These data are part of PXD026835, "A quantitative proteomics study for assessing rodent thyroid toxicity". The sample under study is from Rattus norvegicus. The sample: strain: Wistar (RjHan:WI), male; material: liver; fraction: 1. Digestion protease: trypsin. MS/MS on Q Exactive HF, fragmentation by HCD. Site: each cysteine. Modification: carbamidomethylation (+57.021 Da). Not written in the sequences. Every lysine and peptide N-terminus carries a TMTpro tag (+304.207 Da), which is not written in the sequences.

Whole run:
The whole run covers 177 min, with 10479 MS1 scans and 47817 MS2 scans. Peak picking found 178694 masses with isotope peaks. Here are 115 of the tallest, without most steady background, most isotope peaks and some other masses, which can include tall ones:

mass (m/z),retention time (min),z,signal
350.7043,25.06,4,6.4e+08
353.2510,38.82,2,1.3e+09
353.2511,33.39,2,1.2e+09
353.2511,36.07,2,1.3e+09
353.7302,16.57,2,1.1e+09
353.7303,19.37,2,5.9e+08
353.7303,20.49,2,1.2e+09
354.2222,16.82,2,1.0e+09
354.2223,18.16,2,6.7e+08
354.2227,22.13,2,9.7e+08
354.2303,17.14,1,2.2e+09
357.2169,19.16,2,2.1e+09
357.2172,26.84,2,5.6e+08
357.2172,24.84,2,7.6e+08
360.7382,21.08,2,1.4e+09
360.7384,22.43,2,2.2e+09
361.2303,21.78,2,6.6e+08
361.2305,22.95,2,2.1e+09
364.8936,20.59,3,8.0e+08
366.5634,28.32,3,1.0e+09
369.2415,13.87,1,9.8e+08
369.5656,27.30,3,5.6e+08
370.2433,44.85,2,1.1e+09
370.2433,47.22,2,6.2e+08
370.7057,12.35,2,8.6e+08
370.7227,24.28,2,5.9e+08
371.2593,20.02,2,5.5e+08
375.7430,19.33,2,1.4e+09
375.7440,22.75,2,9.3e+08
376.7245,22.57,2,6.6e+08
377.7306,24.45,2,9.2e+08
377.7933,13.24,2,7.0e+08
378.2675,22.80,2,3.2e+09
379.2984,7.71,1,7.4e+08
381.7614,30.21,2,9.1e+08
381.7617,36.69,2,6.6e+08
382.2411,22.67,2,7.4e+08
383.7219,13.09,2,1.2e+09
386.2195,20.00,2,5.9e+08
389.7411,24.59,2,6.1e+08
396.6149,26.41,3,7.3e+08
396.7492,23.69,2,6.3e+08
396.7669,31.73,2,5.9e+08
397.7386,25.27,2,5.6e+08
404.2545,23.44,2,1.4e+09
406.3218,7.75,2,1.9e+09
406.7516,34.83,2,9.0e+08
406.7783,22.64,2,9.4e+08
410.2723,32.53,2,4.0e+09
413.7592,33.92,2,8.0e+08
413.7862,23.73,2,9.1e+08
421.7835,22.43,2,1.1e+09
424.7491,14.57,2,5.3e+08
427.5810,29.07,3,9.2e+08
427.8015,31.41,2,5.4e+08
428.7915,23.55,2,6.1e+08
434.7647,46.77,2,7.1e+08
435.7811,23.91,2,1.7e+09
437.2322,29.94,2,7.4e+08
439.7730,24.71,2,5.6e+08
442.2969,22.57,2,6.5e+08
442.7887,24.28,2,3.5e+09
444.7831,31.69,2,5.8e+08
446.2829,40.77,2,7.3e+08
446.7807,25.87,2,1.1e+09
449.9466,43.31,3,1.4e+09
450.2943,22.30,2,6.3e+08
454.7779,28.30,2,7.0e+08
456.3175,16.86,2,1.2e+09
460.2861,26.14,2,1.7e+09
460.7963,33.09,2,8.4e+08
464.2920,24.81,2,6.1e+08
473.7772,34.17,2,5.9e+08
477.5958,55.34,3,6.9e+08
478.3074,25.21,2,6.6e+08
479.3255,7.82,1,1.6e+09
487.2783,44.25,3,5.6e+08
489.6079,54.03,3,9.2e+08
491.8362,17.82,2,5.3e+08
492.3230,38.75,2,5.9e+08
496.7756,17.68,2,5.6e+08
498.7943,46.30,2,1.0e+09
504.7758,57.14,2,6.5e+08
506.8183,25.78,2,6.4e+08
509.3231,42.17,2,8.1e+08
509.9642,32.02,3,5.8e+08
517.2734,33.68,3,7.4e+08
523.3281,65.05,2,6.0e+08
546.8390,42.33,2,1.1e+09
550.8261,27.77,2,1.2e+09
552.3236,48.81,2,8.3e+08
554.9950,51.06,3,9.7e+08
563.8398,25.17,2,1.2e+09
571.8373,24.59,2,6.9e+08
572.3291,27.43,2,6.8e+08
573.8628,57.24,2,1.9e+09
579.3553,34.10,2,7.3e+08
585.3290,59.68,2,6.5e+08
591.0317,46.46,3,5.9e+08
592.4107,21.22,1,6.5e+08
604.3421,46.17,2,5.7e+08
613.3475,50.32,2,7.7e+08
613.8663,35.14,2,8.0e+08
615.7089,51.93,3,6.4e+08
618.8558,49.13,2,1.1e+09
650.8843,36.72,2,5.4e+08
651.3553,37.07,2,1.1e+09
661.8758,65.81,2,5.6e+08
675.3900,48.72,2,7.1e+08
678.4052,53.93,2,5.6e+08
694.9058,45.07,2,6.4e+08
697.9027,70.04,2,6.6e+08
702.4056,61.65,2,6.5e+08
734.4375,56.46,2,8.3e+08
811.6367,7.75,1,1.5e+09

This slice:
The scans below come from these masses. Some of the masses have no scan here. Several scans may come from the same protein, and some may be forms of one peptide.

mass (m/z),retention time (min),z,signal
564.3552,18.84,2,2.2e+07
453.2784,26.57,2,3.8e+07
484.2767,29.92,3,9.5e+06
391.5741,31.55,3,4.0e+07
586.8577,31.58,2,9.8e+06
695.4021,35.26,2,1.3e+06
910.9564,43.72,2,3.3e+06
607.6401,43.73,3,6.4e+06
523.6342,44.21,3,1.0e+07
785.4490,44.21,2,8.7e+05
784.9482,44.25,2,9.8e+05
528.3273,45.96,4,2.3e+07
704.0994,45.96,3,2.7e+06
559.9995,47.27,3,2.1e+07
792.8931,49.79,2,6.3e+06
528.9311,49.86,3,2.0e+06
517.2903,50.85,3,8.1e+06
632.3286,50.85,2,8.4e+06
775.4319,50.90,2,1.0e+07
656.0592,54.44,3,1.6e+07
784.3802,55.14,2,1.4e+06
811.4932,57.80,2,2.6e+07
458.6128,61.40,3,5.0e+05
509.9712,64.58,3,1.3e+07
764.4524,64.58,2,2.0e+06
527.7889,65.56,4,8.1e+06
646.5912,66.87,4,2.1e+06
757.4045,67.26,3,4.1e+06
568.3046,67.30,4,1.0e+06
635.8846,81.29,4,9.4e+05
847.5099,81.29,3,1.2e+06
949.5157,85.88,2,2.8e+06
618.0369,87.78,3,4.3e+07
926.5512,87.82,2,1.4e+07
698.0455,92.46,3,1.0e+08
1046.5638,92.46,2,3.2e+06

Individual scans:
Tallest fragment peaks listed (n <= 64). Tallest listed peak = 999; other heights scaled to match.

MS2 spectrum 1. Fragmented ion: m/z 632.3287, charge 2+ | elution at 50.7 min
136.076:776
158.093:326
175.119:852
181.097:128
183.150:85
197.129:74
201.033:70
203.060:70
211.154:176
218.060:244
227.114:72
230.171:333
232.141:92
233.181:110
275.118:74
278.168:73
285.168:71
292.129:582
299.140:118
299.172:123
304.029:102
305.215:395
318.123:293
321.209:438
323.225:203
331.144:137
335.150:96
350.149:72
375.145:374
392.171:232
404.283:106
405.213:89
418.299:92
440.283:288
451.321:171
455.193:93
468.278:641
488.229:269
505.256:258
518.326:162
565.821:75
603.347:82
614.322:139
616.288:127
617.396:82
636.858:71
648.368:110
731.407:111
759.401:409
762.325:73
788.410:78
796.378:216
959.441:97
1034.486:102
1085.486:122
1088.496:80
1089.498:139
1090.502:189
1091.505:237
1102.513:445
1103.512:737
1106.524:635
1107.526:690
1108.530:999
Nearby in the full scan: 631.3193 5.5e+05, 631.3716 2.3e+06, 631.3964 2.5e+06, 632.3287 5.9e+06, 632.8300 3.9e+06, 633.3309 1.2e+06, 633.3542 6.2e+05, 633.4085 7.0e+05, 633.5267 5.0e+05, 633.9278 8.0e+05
Peptide: YYQLGCR, probability 0.99
Peak assignments:
175.119 → y1
136.076 → immonium Y
468.278 → b1
759.401 → b3
305.215 → whole tag
375.145 → y3-NH3
158.093 → y1-NH3
318.123 → y2-NH3
440.283 → a1
488.229 → y4-NH3
505.256 → y4
392.171 → y3
796.378 → y6
331.144 → int(LGC)
616.288 → y5-NH3
299.172 → int(QLG)
731.407 → a3
335.150 → y2
405.213 → int(YQL)
603.347 → a2

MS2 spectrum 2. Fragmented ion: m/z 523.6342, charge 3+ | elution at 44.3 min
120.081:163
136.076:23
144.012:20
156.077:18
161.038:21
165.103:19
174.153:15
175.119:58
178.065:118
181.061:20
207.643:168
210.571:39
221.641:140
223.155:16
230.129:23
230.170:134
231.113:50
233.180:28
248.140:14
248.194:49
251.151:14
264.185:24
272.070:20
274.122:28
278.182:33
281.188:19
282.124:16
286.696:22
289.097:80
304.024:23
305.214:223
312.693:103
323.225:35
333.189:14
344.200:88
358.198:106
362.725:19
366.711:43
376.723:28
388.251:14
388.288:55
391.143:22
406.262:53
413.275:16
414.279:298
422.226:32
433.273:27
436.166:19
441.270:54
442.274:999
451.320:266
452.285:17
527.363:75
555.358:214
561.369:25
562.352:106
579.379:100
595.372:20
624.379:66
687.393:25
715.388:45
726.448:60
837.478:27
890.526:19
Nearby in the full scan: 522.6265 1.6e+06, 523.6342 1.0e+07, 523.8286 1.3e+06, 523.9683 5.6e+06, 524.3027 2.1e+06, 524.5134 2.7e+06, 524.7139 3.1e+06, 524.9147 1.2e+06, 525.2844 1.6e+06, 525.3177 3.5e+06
Peptide: HICQFQK, probability 0.99
Peak assignments:
442.274 → b1
414.279 → a1
451.320 → y1
305.214 → whole tag
555.358 → b2
120.081 → immonium F
221.641 → b1²⁺
562.352 → y2-NH3
358.198 → b3²⁺
579.379 → y2
289.097 → int(CQ)
527.363 → a2
726.448 → y3
715.388 → b3
278.182 → b2²⁺
422.226 → b4²⁺
274.122 → int(IC)
837.478 → y4-NH3
687.393 → a3
561.369 → y2-H2O
436.166 → int(CQF)

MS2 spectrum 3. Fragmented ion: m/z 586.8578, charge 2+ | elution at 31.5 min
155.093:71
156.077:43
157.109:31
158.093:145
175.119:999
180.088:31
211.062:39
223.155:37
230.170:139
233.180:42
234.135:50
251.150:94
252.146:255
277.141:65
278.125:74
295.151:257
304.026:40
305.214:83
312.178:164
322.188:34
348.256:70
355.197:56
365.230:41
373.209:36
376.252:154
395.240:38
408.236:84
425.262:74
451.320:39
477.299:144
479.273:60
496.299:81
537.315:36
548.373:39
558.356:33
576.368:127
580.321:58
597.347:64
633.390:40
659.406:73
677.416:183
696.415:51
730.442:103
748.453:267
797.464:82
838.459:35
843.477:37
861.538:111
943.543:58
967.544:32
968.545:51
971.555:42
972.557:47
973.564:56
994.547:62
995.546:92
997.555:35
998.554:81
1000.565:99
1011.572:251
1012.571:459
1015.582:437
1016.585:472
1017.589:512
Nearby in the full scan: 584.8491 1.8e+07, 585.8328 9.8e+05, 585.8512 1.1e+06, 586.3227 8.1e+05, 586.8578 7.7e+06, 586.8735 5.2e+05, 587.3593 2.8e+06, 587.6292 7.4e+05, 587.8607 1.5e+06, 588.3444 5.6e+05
Peptide: ATVTALHR, probability 0.99
Peak assignments:
175.119 → y1
748.453 → b5
295.151 → y2-NH3
677.416 → b4
312.178 → y2
376.252 → b1
158.093 → y1-NH3
477.299 → b2
576.368 → b3
861.538 → b6
730.442 → b5-H2O
251.150 → int(LH)
408.236 → y3-NH3
305.214 → whole tag
797.464 → y7
496.299 → y4
425.262 → y3
659.406 → b4-H2O
348.256 → a1
597.347 → y5
479.273 → y4-NH3
580.321 → y5-NH3
696.415 → y6
548.373 → a3
223.155 → int(LH-CO)
373.209 → int(TVTA)
322.188 → int(ALH)
558.356 → b3-H2O
157.109 → y1-H2O

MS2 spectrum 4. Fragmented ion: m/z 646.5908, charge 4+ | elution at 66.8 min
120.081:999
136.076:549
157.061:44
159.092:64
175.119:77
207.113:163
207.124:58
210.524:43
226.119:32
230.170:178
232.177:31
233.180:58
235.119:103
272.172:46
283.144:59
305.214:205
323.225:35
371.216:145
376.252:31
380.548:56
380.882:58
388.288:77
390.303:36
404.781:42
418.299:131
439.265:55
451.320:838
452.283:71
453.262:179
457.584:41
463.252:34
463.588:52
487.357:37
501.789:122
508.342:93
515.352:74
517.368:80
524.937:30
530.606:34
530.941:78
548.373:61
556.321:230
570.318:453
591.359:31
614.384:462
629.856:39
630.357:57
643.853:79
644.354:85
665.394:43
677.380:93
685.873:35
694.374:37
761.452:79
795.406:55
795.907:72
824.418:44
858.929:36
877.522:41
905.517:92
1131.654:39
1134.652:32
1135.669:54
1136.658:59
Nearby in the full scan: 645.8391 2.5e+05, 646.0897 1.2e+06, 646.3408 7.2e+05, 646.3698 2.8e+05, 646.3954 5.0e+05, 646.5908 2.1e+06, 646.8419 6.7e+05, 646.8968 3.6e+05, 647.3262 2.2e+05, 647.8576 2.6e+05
Peptide: FRPAEPHFTSDGSSFYK as its M+2 isotope, probability 0.99
Peak assignments:
120.081 → immonium F
451.320 → y1
136.076 → immonium Y
614.384 → y2
570.318 → b7²⁺
305.214 → whole tag
453.262 → b5²⁺
501.789 → b6²⁺
235.119 → int(PH)
905.517 → b5
644.354 → b8²⁺ M+1
761.452 → y3
643.853 → b8²⁺
530.941 → b11³⁺ M+1
795.907 → b11²⁺ M+1
452.283 → b1
207.124 → int(PH-CO)
380.882 → b7³⁺ M+1
380.548 → b7³⁺
795.406 → b11²⁺
463.588 → b9³⁺ M+1
877.522 → a5
694.374 → b9²⁺
530.606 → b11³⁺
463.252 → b9³⁺
591.359 → b2-NH3

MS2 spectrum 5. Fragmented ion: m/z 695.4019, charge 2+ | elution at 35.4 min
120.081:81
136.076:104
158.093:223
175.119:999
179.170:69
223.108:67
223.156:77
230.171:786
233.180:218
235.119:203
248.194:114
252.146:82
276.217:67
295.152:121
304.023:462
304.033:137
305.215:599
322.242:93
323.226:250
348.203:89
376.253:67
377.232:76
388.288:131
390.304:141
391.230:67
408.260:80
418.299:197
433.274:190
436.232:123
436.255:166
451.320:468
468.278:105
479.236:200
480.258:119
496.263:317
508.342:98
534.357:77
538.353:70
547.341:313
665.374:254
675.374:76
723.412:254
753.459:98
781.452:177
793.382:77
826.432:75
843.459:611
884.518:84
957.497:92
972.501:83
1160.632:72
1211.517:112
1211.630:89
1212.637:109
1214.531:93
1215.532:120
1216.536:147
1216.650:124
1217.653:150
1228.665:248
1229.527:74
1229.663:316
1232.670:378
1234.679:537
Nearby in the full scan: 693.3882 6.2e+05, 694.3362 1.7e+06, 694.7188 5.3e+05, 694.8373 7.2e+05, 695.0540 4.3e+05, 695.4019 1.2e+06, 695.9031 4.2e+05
Peptide: IEPHLPSHR, probability 0.99
Peak assignments:
175.119 → y1
843.459 → y7
305.215 → whole tag
496.263 → y4
547.341 → b2
158.093 → y1-NH3
479.236 → y4-NH3
418.299 → b1
781.452 → b4
390.304 → a1
295.152 → y2-NH3
753.459 → a4
348.203 → int(PHL)
972.501 → y8
826.432 → y7-NH3
391.230 → b4²⁺

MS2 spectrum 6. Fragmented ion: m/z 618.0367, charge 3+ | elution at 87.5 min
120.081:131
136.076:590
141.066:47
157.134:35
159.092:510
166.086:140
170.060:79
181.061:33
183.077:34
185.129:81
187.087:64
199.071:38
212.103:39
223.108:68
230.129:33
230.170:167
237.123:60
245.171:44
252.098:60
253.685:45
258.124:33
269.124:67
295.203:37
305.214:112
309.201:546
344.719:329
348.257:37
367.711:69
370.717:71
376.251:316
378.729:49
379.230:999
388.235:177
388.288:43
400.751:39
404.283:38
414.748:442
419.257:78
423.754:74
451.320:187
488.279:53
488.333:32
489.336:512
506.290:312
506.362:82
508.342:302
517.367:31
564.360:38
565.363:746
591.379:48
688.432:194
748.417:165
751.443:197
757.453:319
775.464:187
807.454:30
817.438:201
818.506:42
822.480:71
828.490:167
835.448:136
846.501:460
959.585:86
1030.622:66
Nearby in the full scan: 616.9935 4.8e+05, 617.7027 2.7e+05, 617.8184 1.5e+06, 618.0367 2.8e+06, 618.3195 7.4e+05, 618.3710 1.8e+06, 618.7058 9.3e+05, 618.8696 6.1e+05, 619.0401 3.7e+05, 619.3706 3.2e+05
Peptide: ALQASALAAWGGK, probability 0.99
Peak assignments:
565.363 → y3
489.336 → b2
159.092 → immonium W
846.501 → b6
757.453 → b5-H2O
376.251 → b1
508.342 → y2
751.443 → y4
688.432 → b4
451.320 → y1
775.464 → b5
828.490 → b6-H2O
305.214 → whole tag
959.585 → b7
185.129 → int(AL)
822.480 → y5
367.711 → y4-NH3²⁺
1030.622 → b8
818.506 → a6
348.257 → a1
157.134 → int(AL-CO)
230.129 → int(AW-CO)
258.124 → int(AW)

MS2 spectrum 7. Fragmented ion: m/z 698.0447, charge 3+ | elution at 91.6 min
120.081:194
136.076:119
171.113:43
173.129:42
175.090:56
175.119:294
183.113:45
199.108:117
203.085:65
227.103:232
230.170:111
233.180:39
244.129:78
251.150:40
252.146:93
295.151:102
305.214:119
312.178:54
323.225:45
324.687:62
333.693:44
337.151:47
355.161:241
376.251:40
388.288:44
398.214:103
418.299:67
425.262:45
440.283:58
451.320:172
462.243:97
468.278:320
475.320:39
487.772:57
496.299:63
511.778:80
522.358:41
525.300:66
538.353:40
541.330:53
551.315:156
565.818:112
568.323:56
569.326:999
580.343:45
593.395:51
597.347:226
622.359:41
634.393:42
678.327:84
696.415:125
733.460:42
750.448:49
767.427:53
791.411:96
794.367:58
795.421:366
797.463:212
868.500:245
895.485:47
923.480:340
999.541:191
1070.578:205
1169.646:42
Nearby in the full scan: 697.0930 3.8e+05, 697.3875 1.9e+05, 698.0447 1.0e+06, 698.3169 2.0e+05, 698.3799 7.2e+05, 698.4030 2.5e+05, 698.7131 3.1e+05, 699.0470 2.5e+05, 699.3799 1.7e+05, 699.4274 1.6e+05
Compared with scan 3, the neutral mass is about 919.41 Da heavier. Recurring here: scan 3's y1, y2, y3, y4, y5, y6 and y7.
Peptide: YTPEQVAMATVTALHR, probability 0.99
Peak assignments:
569.326 → b2
795.421 → b4
923.480 → b5
468.278 → b1
175.119 → y1
868.500 → y8
355.161 → int(PEQ)
227.103 → int(PE)
597.347 → y5
797.463 → y7
1070.578 → y10
999.541 → y9
551.315 → b2-H2O
696.415 → y6
305.214 → whole tag
136.076 → immonium Y
199.108 → int(TP)
295.151 → y2-NH3
203.085 → int(AM)
496.299 → y4
440.283 → a1
175.090 → int(AM-CO)
312.178 → y2
541.330 → a2
767.427 → a4
895.485 → a5
337.151 → int(PEQ-H2O)
425.262 → y3
171.113 → int(VA)
1169.646 → y11
251.150 → int(LH)

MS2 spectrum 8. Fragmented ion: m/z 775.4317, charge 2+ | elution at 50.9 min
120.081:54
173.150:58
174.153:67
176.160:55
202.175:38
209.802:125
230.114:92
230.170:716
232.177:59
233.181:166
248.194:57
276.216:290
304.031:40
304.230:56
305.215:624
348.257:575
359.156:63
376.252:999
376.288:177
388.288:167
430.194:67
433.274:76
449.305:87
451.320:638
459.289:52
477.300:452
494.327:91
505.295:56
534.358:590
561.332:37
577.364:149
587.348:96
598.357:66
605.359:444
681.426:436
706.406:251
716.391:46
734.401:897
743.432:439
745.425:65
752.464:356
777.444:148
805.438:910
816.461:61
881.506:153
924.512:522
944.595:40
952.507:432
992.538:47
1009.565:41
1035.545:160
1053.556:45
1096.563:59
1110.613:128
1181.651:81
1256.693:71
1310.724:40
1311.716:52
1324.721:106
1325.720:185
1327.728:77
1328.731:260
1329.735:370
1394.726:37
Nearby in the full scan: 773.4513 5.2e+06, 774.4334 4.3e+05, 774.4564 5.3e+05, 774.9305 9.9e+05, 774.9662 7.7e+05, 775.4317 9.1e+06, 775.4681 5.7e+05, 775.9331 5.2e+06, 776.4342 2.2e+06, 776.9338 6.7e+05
Peptide: ATQEAFM(ox)K, probability 0.99
Peak assignments:
376.252 → b1
805.438 → b5
734.401 → b4
451.320 → y1
305.215 → whole tag
534.358 → y2-CH4SO
348.257 → a1
924.512 → a6
477.300 → b2
605.359 → b3
743.432 → p-CH4SO²⁺
681.426 → y3-CH4SO
952.507 → b6
752.464 → y4-CH4SO
706.406 → a4
1035.545 → b7-CH4SO
881.506 → y5-CH4SO
577.364 → a3
777.444 → a5
1110.613 → y7-CH4SO
587.348 → b3-H2O
230.114 → int(TQ)
449.305 → a2
430.194 → int(TQEA)
598.357 → y2
745.425 → y3
359.156 → int(TQE)
816.461 → y4
120.081 → immonium F
459.289 → b2-H2O
716.391 → b4-H2O
1009.565 → y6-CH4SO

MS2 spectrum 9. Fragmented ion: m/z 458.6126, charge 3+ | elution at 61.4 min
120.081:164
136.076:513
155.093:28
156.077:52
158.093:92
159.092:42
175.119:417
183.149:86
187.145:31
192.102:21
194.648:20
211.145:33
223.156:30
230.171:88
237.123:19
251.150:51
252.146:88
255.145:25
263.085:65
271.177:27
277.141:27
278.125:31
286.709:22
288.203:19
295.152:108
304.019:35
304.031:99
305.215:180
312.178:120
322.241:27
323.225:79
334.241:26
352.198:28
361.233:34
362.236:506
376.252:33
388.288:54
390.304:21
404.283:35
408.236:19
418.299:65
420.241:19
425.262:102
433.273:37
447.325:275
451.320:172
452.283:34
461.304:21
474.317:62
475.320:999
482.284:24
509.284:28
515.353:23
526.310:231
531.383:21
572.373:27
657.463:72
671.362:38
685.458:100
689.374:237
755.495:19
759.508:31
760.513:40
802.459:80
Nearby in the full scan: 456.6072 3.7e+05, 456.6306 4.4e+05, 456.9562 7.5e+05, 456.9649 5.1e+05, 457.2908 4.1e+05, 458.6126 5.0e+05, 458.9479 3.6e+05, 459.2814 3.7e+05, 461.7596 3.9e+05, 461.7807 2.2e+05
Peptide: GLPLYTLHR, probability 0.99
Peak assignments:
475.320 → b2
136.076 → immonium Y
362.236 → b1
175.119 → y1
447.325 → a2
689.374 → y5
526.310 → y4
305.215 → whole tag
312.178 → y2
295.152 → y2-NH3
425.262 → y3
685.458 → b4
158.093 → y1-NH3
183.149 → int(LP-CO)
802.459 → y6
657.463 → a4
251.150 → int(LH)
671.362 → y5-H2O
211.145 → int(LP)
223.156 → int(LH-CO)
509.284 → y4-NH3
352.198 → int(TLH)
572.373 → b3
334.241 → a1
255.145 → y4-NH3²⁺
408.236 → y3-NH3

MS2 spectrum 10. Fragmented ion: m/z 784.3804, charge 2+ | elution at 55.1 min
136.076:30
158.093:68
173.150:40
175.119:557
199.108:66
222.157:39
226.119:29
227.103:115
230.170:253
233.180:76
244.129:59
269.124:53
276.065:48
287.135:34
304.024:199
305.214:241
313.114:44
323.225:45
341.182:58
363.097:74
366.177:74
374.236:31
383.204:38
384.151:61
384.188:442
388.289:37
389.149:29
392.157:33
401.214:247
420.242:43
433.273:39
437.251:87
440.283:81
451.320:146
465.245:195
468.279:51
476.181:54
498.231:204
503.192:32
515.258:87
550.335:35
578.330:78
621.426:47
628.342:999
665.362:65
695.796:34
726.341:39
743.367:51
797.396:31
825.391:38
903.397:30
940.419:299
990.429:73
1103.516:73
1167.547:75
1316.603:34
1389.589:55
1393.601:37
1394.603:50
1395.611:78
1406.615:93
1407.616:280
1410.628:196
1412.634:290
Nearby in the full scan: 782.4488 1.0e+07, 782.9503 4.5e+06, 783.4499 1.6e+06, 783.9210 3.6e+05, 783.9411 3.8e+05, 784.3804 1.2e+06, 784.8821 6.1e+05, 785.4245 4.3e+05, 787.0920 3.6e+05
Peptide: CLSCDLNPER, probability 0.99
Peak assignments:
628.342 → y5
175.119 → y1
384.188 → y3-NH3
940.419 → b5
401.214 → y3
305.214 → whole tag
498.231 → y4-NH3
465.245 → b1
227.103 → int(PE)
437.251 → a1
515.258 → y4
578.330 → b2
1167.547 → b7
363.097 → int(SCD)
990.429 → y8
1103.516 → y9
158.093 → y1-NH3
199.108 → int(PE-CO)
665.362 → b3
476.181 → int(LSCD)
743.367 → y6
276.065 → int(CD)
726.341 → y6-NH3
383.204 → y3-H2O
825.391 → b4
550.335 → a2
287.135 → y2-NH3
503.192 → int(CDLN)
797.396 → a4
903.397 → y7
389.149 → int(CDL)

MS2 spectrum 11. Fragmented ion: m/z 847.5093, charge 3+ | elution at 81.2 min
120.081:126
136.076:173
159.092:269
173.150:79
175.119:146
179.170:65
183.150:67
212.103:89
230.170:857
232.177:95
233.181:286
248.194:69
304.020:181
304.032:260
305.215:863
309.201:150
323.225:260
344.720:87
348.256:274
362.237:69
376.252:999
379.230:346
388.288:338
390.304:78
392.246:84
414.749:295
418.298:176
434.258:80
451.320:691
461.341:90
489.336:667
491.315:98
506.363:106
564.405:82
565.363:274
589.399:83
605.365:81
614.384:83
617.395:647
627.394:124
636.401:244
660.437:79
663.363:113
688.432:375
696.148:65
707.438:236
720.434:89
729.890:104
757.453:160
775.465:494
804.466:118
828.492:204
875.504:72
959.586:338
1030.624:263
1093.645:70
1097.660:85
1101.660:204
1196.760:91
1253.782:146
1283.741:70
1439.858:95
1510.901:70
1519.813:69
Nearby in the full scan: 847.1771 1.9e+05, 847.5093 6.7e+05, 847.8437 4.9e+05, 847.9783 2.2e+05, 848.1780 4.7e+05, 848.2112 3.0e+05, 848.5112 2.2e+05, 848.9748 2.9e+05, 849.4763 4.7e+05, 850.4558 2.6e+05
Relative to scan 6, this peptide measures about 688.42 Da heavier. The peaks in common include scan 6's b1, b2, b4, b5, b7, b8 and y1. Shifted by that mass: scan 6's y2 to 1196.760 (y6 here), y3 to 1253.782 (y7 here), y4 to 1439.858 (y8 here), y5 to 1510.901 (y9 here).
Peptide: ALQASALAAWGGKAANK, probability 0.99
Peak assignments:
376.252 → b1
305.215 → whole tag
451.320 → y1
489.336 → b2
617.395 → b3
775.465 → b5
688.432 → b4
959.586 → b7
348.256 → a1
565.363 → y2
159.092 → immonium W
1030.624 → b8
636.401 → y3
707.438 → y4
1101.660 → b9
828.492 → b6-H2O
757.453 → b5-H2O
1253.782 → y7
627.394 → y7²⁺
1439.858 → y8
1196.760 → y6
461.341 → a2
720.434 → y8²⁺
589.399 → a3
660.437 → a4
1510.901 → y9

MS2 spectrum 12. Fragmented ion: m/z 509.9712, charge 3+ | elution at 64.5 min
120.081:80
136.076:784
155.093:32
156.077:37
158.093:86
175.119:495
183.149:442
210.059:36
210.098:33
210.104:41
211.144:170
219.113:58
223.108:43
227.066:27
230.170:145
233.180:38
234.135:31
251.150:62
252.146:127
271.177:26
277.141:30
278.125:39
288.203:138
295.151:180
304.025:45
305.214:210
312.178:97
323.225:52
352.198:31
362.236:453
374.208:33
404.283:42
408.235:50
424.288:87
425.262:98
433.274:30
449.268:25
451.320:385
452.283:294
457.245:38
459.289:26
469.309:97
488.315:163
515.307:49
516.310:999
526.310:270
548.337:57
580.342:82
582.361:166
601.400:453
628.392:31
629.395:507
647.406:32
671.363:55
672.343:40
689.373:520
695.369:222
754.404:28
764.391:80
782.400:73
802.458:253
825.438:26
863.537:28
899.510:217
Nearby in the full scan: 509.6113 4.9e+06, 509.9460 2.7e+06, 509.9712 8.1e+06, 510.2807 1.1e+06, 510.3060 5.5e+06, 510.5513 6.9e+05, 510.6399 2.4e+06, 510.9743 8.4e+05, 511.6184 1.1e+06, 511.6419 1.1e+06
Relative to scan 9, the neutral mass is about 154.08 Da heavier. Shared peaks include scan 9's b1, y1, y2, y3, y4, y5 and y6. Moved by the same mass: that scan's b2 to 629.395 (b4 here).
Peptide: GPGLPLYTLHR, probability 0.99
Peak assignments:
516.310 → b3
136.076 → immonium Y
689.373 → y5
629.395 → b4
175.119 → y1
362.236 → b1
601.400 → a4
183.149 → int(LP-CO)
526.310 → y4
802.458 → y6
899.510 → y7
305.214 → whole tag
295.151 → y2-NH3
211.144 → int(LP)
488.315 → a3
425.262 → y3
312.178 → y2
158.093 → y1-NH3
251.150 → int(LH)
671.363 → y5-H2O
408.235 → y3-NH3
672.343 → y5-NH3
374.208 → int(PLY)
352.198 → int(TLH)
459.289 → b2

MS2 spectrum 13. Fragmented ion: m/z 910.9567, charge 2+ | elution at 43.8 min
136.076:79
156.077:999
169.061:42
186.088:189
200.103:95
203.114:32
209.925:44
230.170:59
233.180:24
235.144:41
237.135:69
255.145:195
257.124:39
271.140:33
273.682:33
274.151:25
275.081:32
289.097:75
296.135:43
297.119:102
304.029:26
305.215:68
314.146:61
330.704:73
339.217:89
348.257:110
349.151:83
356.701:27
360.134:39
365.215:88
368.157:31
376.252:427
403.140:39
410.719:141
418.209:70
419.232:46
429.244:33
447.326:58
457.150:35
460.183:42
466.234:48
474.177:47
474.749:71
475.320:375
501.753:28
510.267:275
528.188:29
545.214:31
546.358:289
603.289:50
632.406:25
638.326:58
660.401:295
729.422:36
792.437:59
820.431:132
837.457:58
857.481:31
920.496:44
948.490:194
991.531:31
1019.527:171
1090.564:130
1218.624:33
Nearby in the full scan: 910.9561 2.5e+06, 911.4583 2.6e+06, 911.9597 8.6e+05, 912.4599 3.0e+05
Peptide: AVANCQAAQGQYVH, probability 0.99
Peak assignments:
156.077 → y1
376.252 → b1
475.320 → b2
660.401 → b4
546.358 → b3
255.145 → y2
948.490 → b6
186.088 → int(AN)
1019.527 → b7
820.431 → b5
1090.564 → b8
348.257 → a1
200.103 → int(QA)
349.151 → int(GQY)
136.076 → immonium Y
289.097 → int(CQ)
418.209 → y3
237.135 → y2-H2O
305.215 → whole tag
314.146 → int(QGQ)
792.437 → a5
447.326 → a2
603.289 → y5
474.177 → int(ANCQ)
920.496 → a6
360.134 → int(CQA)
403.140 → int(NCQ)
257.124 → int(AQG)
271.140 → int(QAA)
1218.624 → b9
275.081 → int(NC)
991.531 → a7
632.406 → a4

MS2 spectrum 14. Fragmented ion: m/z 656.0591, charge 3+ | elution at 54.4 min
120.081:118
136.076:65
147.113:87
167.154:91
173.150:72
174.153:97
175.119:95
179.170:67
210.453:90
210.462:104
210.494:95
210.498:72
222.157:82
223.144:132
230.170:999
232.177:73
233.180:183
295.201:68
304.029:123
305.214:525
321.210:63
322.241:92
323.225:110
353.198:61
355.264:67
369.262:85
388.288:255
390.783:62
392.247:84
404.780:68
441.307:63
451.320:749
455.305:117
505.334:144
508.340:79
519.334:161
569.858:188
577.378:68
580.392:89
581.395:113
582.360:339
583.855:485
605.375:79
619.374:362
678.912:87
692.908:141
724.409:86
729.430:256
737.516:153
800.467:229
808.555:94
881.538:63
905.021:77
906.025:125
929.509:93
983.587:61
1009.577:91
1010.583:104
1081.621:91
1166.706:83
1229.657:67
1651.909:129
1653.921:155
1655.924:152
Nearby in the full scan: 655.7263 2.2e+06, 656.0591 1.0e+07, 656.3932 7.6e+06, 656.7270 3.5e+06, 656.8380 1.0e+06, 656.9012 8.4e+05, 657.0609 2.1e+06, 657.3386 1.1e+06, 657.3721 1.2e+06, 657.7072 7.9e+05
Peptide: KATQEAFMK, probability 0.99
Peak assignments:
451.320 → y1
305.214 → whole tag
583.855 → b5²⁺
619.374 → b6²⁺
582.360 → y2
729.430 → y3
800.467 → y4
519.334 → b4²⁺
737.516 → b1
692.908 → b7²⁺
120.081 → immonium F
455.305 → b3²⁺
808.555 → b2
929.509 → y5
369.262 → b1²⁺
1166.706 → b5
404.780 → b2²⁺
1229.657 → y8
983.587 → p²⁺

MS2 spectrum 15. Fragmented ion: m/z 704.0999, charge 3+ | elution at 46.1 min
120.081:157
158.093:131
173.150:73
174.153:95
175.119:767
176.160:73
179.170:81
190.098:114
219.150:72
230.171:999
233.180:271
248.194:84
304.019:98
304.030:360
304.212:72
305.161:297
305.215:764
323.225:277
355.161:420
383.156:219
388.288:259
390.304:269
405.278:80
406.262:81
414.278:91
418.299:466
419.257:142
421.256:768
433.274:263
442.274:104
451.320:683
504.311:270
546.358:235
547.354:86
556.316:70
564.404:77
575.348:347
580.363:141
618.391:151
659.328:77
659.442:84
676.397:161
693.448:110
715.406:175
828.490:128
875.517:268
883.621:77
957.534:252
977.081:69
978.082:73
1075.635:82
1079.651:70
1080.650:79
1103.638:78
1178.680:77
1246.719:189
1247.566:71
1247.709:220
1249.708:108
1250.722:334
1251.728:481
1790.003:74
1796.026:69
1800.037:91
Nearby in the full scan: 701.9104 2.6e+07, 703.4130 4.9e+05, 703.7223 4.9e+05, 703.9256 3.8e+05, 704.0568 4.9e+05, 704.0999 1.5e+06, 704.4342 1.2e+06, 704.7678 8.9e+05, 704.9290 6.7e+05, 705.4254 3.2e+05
Peptide: IQLTDHTNKK, probability 0.99
Peak assignments:
305.215 → whole tag
451.320 → y1
418.299 → b1
390.304 → a1
875.517 → b5
546.358 → b2
618.391 → y5²⁺
659.442 → b3
883.621 → y2

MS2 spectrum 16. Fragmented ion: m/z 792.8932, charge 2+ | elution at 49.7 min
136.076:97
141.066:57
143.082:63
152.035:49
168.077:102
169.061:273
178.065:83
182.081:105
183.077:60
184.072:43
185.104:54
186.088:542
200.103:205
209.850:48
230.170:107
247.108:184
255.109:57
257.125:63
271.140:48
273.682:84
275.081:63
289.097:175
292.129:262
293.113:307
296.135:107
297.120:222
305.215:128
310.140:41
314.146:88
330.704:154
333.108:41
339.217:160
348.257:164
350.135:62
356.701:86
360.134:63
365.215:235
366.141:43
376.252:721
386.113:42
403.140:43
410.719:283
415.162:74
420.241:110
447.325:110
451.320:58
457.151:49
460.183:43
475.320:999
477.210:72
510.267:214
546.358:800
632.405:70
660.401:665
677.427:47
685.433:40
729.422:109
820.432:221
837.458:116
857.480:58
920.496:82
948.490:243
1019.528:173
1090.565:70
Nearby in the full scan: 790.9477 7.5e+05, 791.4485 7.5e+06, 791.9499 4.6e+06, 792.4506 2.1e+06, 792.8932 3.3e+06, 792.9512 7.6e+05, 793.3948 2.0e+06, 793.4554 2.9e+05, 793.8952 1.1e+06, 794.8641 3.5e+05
Against scan 13, this peptide measures about 236.13 Da lighter. The peaks in common include that scan's b1, b2, b3, b4, b5, b6, b7 and b8. Moved by the same mass: that scan's y3 to 182.081 (y1 here).
Peptide: AVANCQAAQGQY, probability 0.99
Peak assignments:
475.320 → b2
546.358 → b3
376.252 → b1
660.401 → b4
186.088 → int(AN)
293.113 → y2-NH3
292.129 → y2-H2O
948.490 → b6
820.432 → b5
200.103 → int(QA)
289.097 → int(CQ)
1019.528 → b7
348.257 → a1
305.215 → whole tag
447.325 → a2
182.081 → y1
136.076 → immonium Y
314.146 → int(QGQ)
920.496 → a6
477.210 → y4-H2O
1090.565 → b8
632.405 → a4
257.125 → int(AQG)
360.134 → int(CQA)
143.082 → int(AA)
275.081 → int(NC)
350.135 → y3-NH3
271.140 → int(QAA)
403.140 → int(NCQ)
310.140 → y2

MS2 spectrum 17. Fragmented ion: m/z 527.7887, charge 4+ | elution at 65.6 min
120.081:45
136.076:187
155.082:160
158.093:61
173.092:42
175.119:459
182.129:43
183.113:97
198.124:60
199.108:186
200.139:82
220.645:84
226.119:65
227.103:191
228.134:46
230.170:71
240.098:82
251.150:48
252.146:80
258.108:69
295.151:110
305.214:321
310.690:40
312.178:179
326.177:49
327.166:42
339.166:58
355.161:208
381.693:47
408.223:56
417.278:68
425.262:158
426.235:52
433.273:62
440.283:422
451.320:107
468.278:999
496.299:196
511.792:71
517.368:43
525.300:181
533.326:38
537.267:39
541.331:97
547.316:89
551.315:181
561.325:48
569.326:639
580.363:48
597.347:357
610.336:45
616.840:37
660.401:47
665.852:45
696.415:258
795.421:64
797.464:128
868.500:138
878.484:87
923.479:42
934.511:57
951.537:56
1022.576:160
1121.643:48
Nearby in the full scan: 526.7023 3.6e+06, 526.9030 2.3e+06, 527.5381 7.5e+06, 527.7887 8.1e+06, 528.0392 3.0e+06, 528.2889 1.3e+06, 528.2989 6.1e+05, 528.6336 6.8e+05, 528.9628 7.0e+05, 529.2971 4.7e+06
Relative to scan 7, the neutral mass is about 16.01 Da heavier. Recurring here: scan 7's y1, y2, y3, y4, y5, y6, y7 and y8.
Peptide: YTPEQVAM(ox)ATVTALHR, probability 0.90
Peak assignments:
468.278 → b1
569.326 → b2
175.119 → y1
440.283 → a1
597.347 → y5
305.214 → whole tag
696.415 → y6
355.161 → int(PEQ)
496.299 → y4
227.103 → int(PE)
136.076 → immonium Y
199.108 → int(TP)
551.315 → b2-H2O
312.178 → y2
1022.576 → y10-CH4SO
155.082 → int(AT-H2O)
425.262 → y3
868.500 → y8
797.464 → y7
295.151 → y2-NH3
541.331 → a2
240.098 → int(EQ-H2O)
200.139 → int(QV-CO)
258.108 → int(EQ)
795.421 → b4
158.093 → y1-NH3
951.537 → y9-CH4SO
251.150 → int(LH)
1121.643 → y11-CH4SO
228.134 → int(QV)
173.092 → int(AT)
923.479 → b5

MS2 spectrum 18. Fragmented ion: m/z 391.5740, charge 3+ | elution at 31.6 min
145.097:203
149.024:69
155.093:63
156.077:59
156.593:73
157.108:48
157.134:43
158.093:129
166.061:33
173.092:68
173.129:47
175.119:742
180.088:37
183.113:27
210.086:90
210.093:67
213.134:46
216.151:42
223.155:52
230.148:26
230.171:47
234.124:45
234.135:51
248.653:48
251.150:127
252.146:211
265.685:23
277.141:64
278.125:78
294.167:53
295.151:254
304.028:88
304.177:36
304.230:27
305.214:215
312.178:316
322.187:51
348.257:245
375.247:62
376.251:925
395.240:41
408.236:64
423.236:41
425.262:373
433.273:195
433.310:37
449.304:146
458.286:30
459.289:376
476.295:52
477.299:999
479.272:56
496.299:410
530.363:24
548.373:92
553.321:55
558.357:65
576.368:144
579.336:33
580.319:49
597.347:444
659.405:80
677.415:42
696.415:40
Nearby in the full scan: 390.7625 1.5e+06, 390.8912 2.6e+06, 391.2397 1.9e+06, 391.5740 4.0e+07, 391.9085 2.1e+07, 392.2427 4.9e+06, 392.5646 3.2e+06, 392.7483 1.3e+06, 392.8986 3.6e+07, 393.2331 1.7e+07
Same neutral mass as scan 3, in a different charge state and at about the same time. Shared peaks include that scan's b3, b4, y1, y2, y3, y4, y5 and y6.
Peptide: ATVTALHR, probability 0.99
Peak assignments:
477.299 → b2
376.251 → b1
175.119 → y1
597.347 → y5
496.299 → y4
459.289 → b2-H2O
425.262 → y3
312.178 → y2
295.151 → y2-NH3
348.257 → a1
305.214 → whole tag
145.097 → int(TA-CO)
449.304 → a2
576.368 → b3
158.093 → y1-NH3
251.150 → int(LH)
548.373 → a3
659.405 → b4-H2O
156.593 → y2²⁺
173.092 → int(TA)
558.357 → b3-H2O
408.236 → y3-NH3
479.272 → y4-NH3
294.167 → y2-H2O
223.155 → int(LH-CO)
322.187 → int(ALH)
580.319 → y5-NH3
157.108 → y1-H2O
248.653 → y4²⁺
213.134 → y3²⁺
677.415 → b4
423.236 → int(TALH)
696.415 → y6
579.336 → y5-H2O

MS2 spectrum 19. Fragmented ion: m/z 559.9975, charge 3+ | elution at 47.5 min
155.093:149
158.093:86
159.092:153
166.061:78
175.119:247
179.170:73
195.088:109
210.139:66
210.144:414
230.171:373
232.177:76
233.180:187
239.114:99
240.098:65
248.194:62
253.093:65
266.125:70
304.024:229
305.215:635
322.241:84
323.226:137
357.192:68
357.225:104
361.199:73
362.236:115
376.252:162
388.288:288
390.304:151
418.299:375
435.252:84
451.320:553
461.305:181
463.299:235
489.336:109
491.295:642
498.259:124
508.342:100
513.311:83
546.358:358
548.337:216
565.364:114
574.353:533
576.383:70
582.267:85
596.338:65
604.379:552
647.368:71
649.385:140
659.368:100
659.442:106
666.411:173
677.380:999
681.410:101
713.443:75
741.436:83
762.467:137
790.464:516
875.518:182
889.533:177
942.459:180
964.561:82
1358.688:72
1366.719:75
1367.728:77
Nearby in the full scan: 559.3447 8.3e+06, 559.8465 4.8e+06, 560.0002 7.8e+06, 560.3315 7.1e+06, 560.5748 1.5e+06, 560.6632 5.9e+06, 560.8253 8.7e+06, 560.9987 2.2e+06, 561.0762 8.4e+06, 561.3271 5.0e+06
Against scan 15, this peptide measures about 432.31 Da lighter. Recurring here: that scan's b1, b2, b3, b5 and y1.
Peptide: IQLTDHTNK, probability 0.95
Peak assignments:
305.215 → whole tag
451.320 → y1
418.299 → b1
546.358 → b2
548.337 → y2-NH3
875.518 → b5
666.411 → y3
390.304 → a1
649.385 → y3-NH3
565.364 → y2
659.442 → b3

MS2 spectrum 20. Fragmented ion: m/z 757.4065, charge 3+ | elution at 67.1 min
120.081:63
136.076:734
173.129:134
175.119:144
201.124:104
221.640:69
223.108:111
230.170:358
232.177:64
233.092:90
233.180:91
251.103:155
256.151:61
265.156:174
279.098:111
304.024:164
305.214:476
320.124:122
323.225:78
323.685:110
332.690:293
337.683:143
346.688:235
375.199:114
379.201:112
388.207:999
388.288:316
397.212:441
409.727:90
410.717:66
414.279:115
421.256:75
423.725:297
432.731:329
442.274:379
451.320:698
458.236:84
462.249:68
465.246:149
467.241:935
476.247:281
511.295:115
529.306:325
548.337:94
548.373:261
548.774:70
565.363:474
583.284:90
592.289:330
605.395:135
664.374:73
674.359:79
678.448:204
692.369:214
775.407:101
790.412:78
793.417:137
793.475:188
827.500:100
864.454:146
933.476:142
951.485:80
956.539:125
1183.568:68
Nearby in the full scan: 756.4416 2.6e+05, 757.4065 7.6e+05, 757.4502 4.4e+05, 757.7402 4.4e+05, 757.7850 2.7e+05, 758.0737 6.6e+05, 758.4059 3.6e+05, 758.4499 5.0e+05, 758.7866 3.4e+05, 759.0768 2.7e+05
Peptide: HSYTASYSIYDLNK, probability 0.99
Peak assignments:
388.207 → b4-H2O²⁺
467.241 → b6-H2O²⁺
136.076 → immonium Y
451.320 → y1
305.214 → whole tag
565.363 → y2
397.212 → b4²⁺
442.274 → b1
592.289 → b8-H2O²⁺
432.731 → b5²⁺
529.306 → b2
423.725 → b5-H2O²⁺
476.247 → b6²⁺
346.688 → b3²⁺
692.369 → b3
678.448 → y3
793.475 → y4
265.156 → b2²⁺
251.103 → int(SY)
864.454 → b5
337.683 → b3-H2O²⁺
933.476 → b6-H2O
793.417 → b4
173.129 → int(SI-CO)
956.539 → y5
511.295 → b2-H2O
414.279 → a1
223.108 → int(SY-CO)
279.098 → int(YD)
201.124 → int(SI)
775.407 → b4-H2O
548.337 → y2-NH3
233.092 → int(SY-H2O)
951.485 → b6
674.359 → b3-H2O
664.374 → a3
548.774 → b7-H2O²⁺
221.640 → b1²⁺
1183.568 → b8-H2O
256.151 → b2-H2O²⁺

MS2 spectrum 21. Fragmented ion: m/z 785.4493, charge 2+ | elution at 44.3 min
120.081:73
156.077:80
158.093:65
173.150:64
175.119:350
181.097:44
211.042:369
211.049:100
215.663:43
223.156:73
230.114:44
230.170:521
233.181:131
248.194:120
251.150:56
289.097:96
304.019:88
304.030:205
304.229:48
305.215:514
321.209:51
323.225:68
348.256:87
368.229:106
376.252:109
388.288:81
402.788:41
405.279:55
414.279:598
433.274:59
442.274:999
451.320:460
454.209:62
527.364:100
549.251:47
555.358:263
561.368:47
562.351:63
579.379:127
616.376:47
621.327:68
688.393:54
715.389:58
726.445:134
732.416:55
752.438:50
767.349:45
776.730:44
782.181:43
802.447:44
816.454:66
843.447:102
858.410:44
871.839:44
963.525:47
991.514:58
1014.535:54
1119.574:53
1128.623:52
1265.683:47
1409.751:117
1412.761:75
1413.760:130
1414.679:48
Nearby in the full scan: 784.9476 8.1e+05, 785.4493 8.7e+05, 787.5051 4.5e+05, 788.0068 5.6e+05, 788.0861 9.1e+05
Peptide: HICQFQK as its M+1 isotope, probability 0.99
Peak assignments:
442.274 → b1
414.279 → a1
305.215 → whole tag
451.320 → y1
555.358 → b2
726.445 → y3
579.379 → y2
843.447 → b4
527.364 → a2
120.081 → immonium F
562.351 → y2-NH3
715.389 → b3
1014.535 → y5
561.368 → y2-H2O
549.251 → int(ICQF)

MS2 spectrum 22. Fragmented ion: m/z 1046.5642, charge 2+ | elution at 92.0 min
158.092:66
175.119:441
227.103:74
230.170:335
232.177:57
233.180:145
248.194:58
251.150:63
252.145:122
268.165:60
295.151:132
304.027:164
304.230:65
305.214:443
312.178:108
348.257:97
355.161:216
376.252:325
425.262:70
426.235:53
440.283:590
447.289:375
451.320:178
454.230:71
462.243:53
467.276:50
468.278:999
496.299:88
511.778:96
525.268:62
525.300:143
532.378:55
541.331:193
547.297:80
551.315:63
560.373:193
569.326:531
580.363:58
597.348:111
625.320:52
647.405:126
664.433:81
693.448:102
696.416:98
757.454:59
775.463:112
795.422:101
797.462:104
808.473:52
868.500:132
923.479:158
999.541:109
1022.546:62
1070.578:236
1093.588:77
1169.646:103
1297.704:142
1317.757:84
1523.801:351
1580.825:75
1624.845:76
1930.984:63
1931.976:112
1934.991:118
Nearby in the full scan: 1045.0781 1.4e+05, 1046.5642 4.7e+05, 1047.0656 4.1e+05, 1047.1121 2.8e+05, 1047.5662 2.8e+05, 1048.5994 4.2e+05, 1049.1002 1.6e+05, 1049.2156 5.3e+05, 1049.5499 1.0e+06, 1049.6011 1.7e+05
The same neutral mass as scan 7, at another charge and at about the same time. Recurring here: that scan's y4, y5, y6, y7, y8, y9, y10 and y11.
Peptide: YTPEQVAMATVTALHR, probability 0.99
Peak assignments:
468.278 → b1
440.283 → a1
569.326 → b2
305.214 → whole tag
175.119 → y1
1523.801 → y14
1070.578 → y10
355.161 → int(PEQ)
541.331 → a2
923.479 → b5
1297.704 → y12
295.151 → y2-NH3
868.500 → y8
597.348 → y5
999.541 → y9
312.178 → y2
797.462 → y7
1169.646 → y11
795.422 → b4
696.416 → y6
496.299 → y4
1093.588 → b7
1624.845 → y15
227.103 → int(PE)
454.230 → int(PEQV)
425.262 → y3
158.092 → y1-NH3
551.315 → b2-H2O
251.150 → int(LH)
1022.546 → b6
525.268 → int(PEQVA)

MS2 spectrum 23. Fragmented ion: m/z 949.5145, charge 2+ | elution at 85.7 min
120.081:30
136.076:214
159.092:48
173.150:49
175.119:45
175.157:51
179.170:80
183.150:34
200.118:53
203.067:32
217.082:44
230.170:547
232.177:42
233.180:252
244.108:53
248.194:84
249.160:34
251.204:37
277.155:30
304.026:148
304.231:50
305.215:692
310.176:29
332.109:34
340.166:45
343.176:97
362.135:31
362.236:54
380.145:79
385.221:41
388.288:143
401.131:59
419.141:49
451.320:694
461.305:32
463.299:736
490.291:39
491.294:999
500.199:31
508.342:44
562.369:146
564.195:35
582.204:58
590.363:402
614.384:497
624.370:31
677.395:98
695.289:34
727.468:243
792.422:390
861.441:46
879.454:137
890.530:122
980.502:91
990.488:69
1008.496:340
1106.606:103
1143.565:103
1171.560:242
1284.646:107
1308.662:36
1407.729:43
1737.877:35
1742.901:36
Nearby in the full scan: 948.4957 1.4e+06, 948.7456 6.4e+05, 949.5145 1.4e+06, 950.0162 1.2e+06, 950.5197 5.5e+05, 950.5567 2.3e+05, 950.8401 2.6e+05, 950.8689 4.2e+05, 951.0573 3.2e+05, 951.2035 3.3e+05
Peptide: WVSDSEYLYK, probability 0.99
Peak assignments:
491.294 → b1
463.299 → a1
451.320 → y1
305.215 → whole tag
614.384 → y2
590.363 → b2
792.422 → b4
1008.496 → b6
727.468 → y3
1171.560 → b7
136.076 → immonium Y
562.369 → a2
879.454 → b5
890.530 → y4
1284.646 → b8
1106.606 → y6
1143.565 → a7
677.395 → b3
980.502 → a6
380.145 → int(SEY)
990.488 → b6-H2O
419.141 → int(SDSE)
159.092 → immonium W
861.441 → b5-H2O
217.082 → int(SE)
1407.729 → y9
1308.662 → y8
249.160 → int(YL-CO)
332.109 → int(DSE)
203.067 → int(SD)
362.135 → int(SEY-H2O)
277.155 → int(YL)

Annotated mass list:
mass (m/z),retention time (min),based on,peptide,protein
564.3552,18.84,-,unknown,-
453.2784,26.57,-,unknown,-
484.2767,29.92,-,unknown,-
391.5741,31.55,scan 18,ATVTALHR,Aldob
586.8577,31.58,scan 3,ATVTALHR,Aldob
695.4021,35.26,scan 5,IEPHLPSHR,Dpp4
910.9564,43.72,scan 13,AVANCQAAQGQYVH,Aldob
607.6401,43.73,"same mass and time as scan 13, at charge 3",AVANCQAAQGQYVH,Aldob
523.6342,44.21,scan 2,HICQFQK,Dpp4
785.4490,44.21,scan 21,HICQFQK as its M+1 isotope,Dpp4
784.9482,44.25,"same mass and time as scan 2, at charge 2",HICQFQK,Dpp4
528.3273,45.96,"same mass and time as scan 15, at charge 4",IQLTDHTNKK,Dpp4
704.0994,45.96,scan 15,IQLTDHTNKK,Dpp4
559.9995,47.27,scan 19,IQLTDHTNK,Dpp4
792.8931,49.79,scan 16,AVANCQAAQGQY,Aldob
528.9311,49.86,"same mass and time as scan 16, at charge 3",AVANCQAAQGQY,Aldob
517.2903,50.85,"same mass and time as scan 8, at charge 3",ATQEAFM(ox)K,Aldob
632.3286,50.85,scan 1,YYQLGCR,Dpp4
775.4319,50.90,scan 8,ATQEAFM(ox)K,Aldob
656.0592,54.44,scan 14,KATQEAFMK,Aldob
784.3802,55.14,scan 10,CLSCDLNPER,Dpp4
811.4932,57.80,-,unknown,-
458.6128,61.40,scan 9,GLPLYTLHR,Dpp4
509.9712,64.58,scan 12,GPGLPLYTLHR,Dpp4
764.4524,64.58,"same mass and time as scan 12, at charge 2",GPGLPLYTLHR,Dpp4
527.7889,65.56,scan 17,YTPEQVAM(ox)ATVTALHR,Aldob
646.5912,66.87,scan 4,FRPAEPHFTSDGSSFYK as its M+2 isotope,Dpp4
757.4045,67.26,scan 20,HSYTASYSIYDLNK,Dpp4
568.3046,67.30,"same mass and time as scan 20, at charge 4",HSYTASYSIYDLNK,Dpp4
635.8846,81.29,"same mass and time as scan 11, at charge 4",ALQASALAAWGGKAANK,Aldob
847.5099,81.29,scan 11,ALQASALAAWGGKAANK,Aldob
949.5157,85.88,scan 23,WVSDSEYLYK,Dpp4
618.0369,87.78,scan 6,ALQASALAAWGGK,Aldob
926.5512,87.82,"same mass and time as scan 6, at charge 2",ALQASALAAWGGK,Aldob
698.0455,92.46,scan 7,YTPEQVAMATVTALHR,Aldob
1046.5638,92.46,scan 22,YTPEQVAMATVTALHR,Aldob

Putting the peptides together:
- Scans 1, 2, 4, 5, 9, 10, 12, 15, 19, 20, 21 and 23: 11 peptides of Dipeptidyl peptidase 4 (Dpp4, P14740). These scans cover residues 60-69, 124-137, 174-182, 355-371, 381-387, 435-454 and 468-485 of its 767 residues.
- Scans 3, 6, 7, 8, 11, 13, 14, 16, 17, 18 and 22: 8 peptides of Fructose-bisphosphate aldolase B (Aldob, P00884). These scans cover residues 244-259, 305-330 and 332-345 of its 364 residues.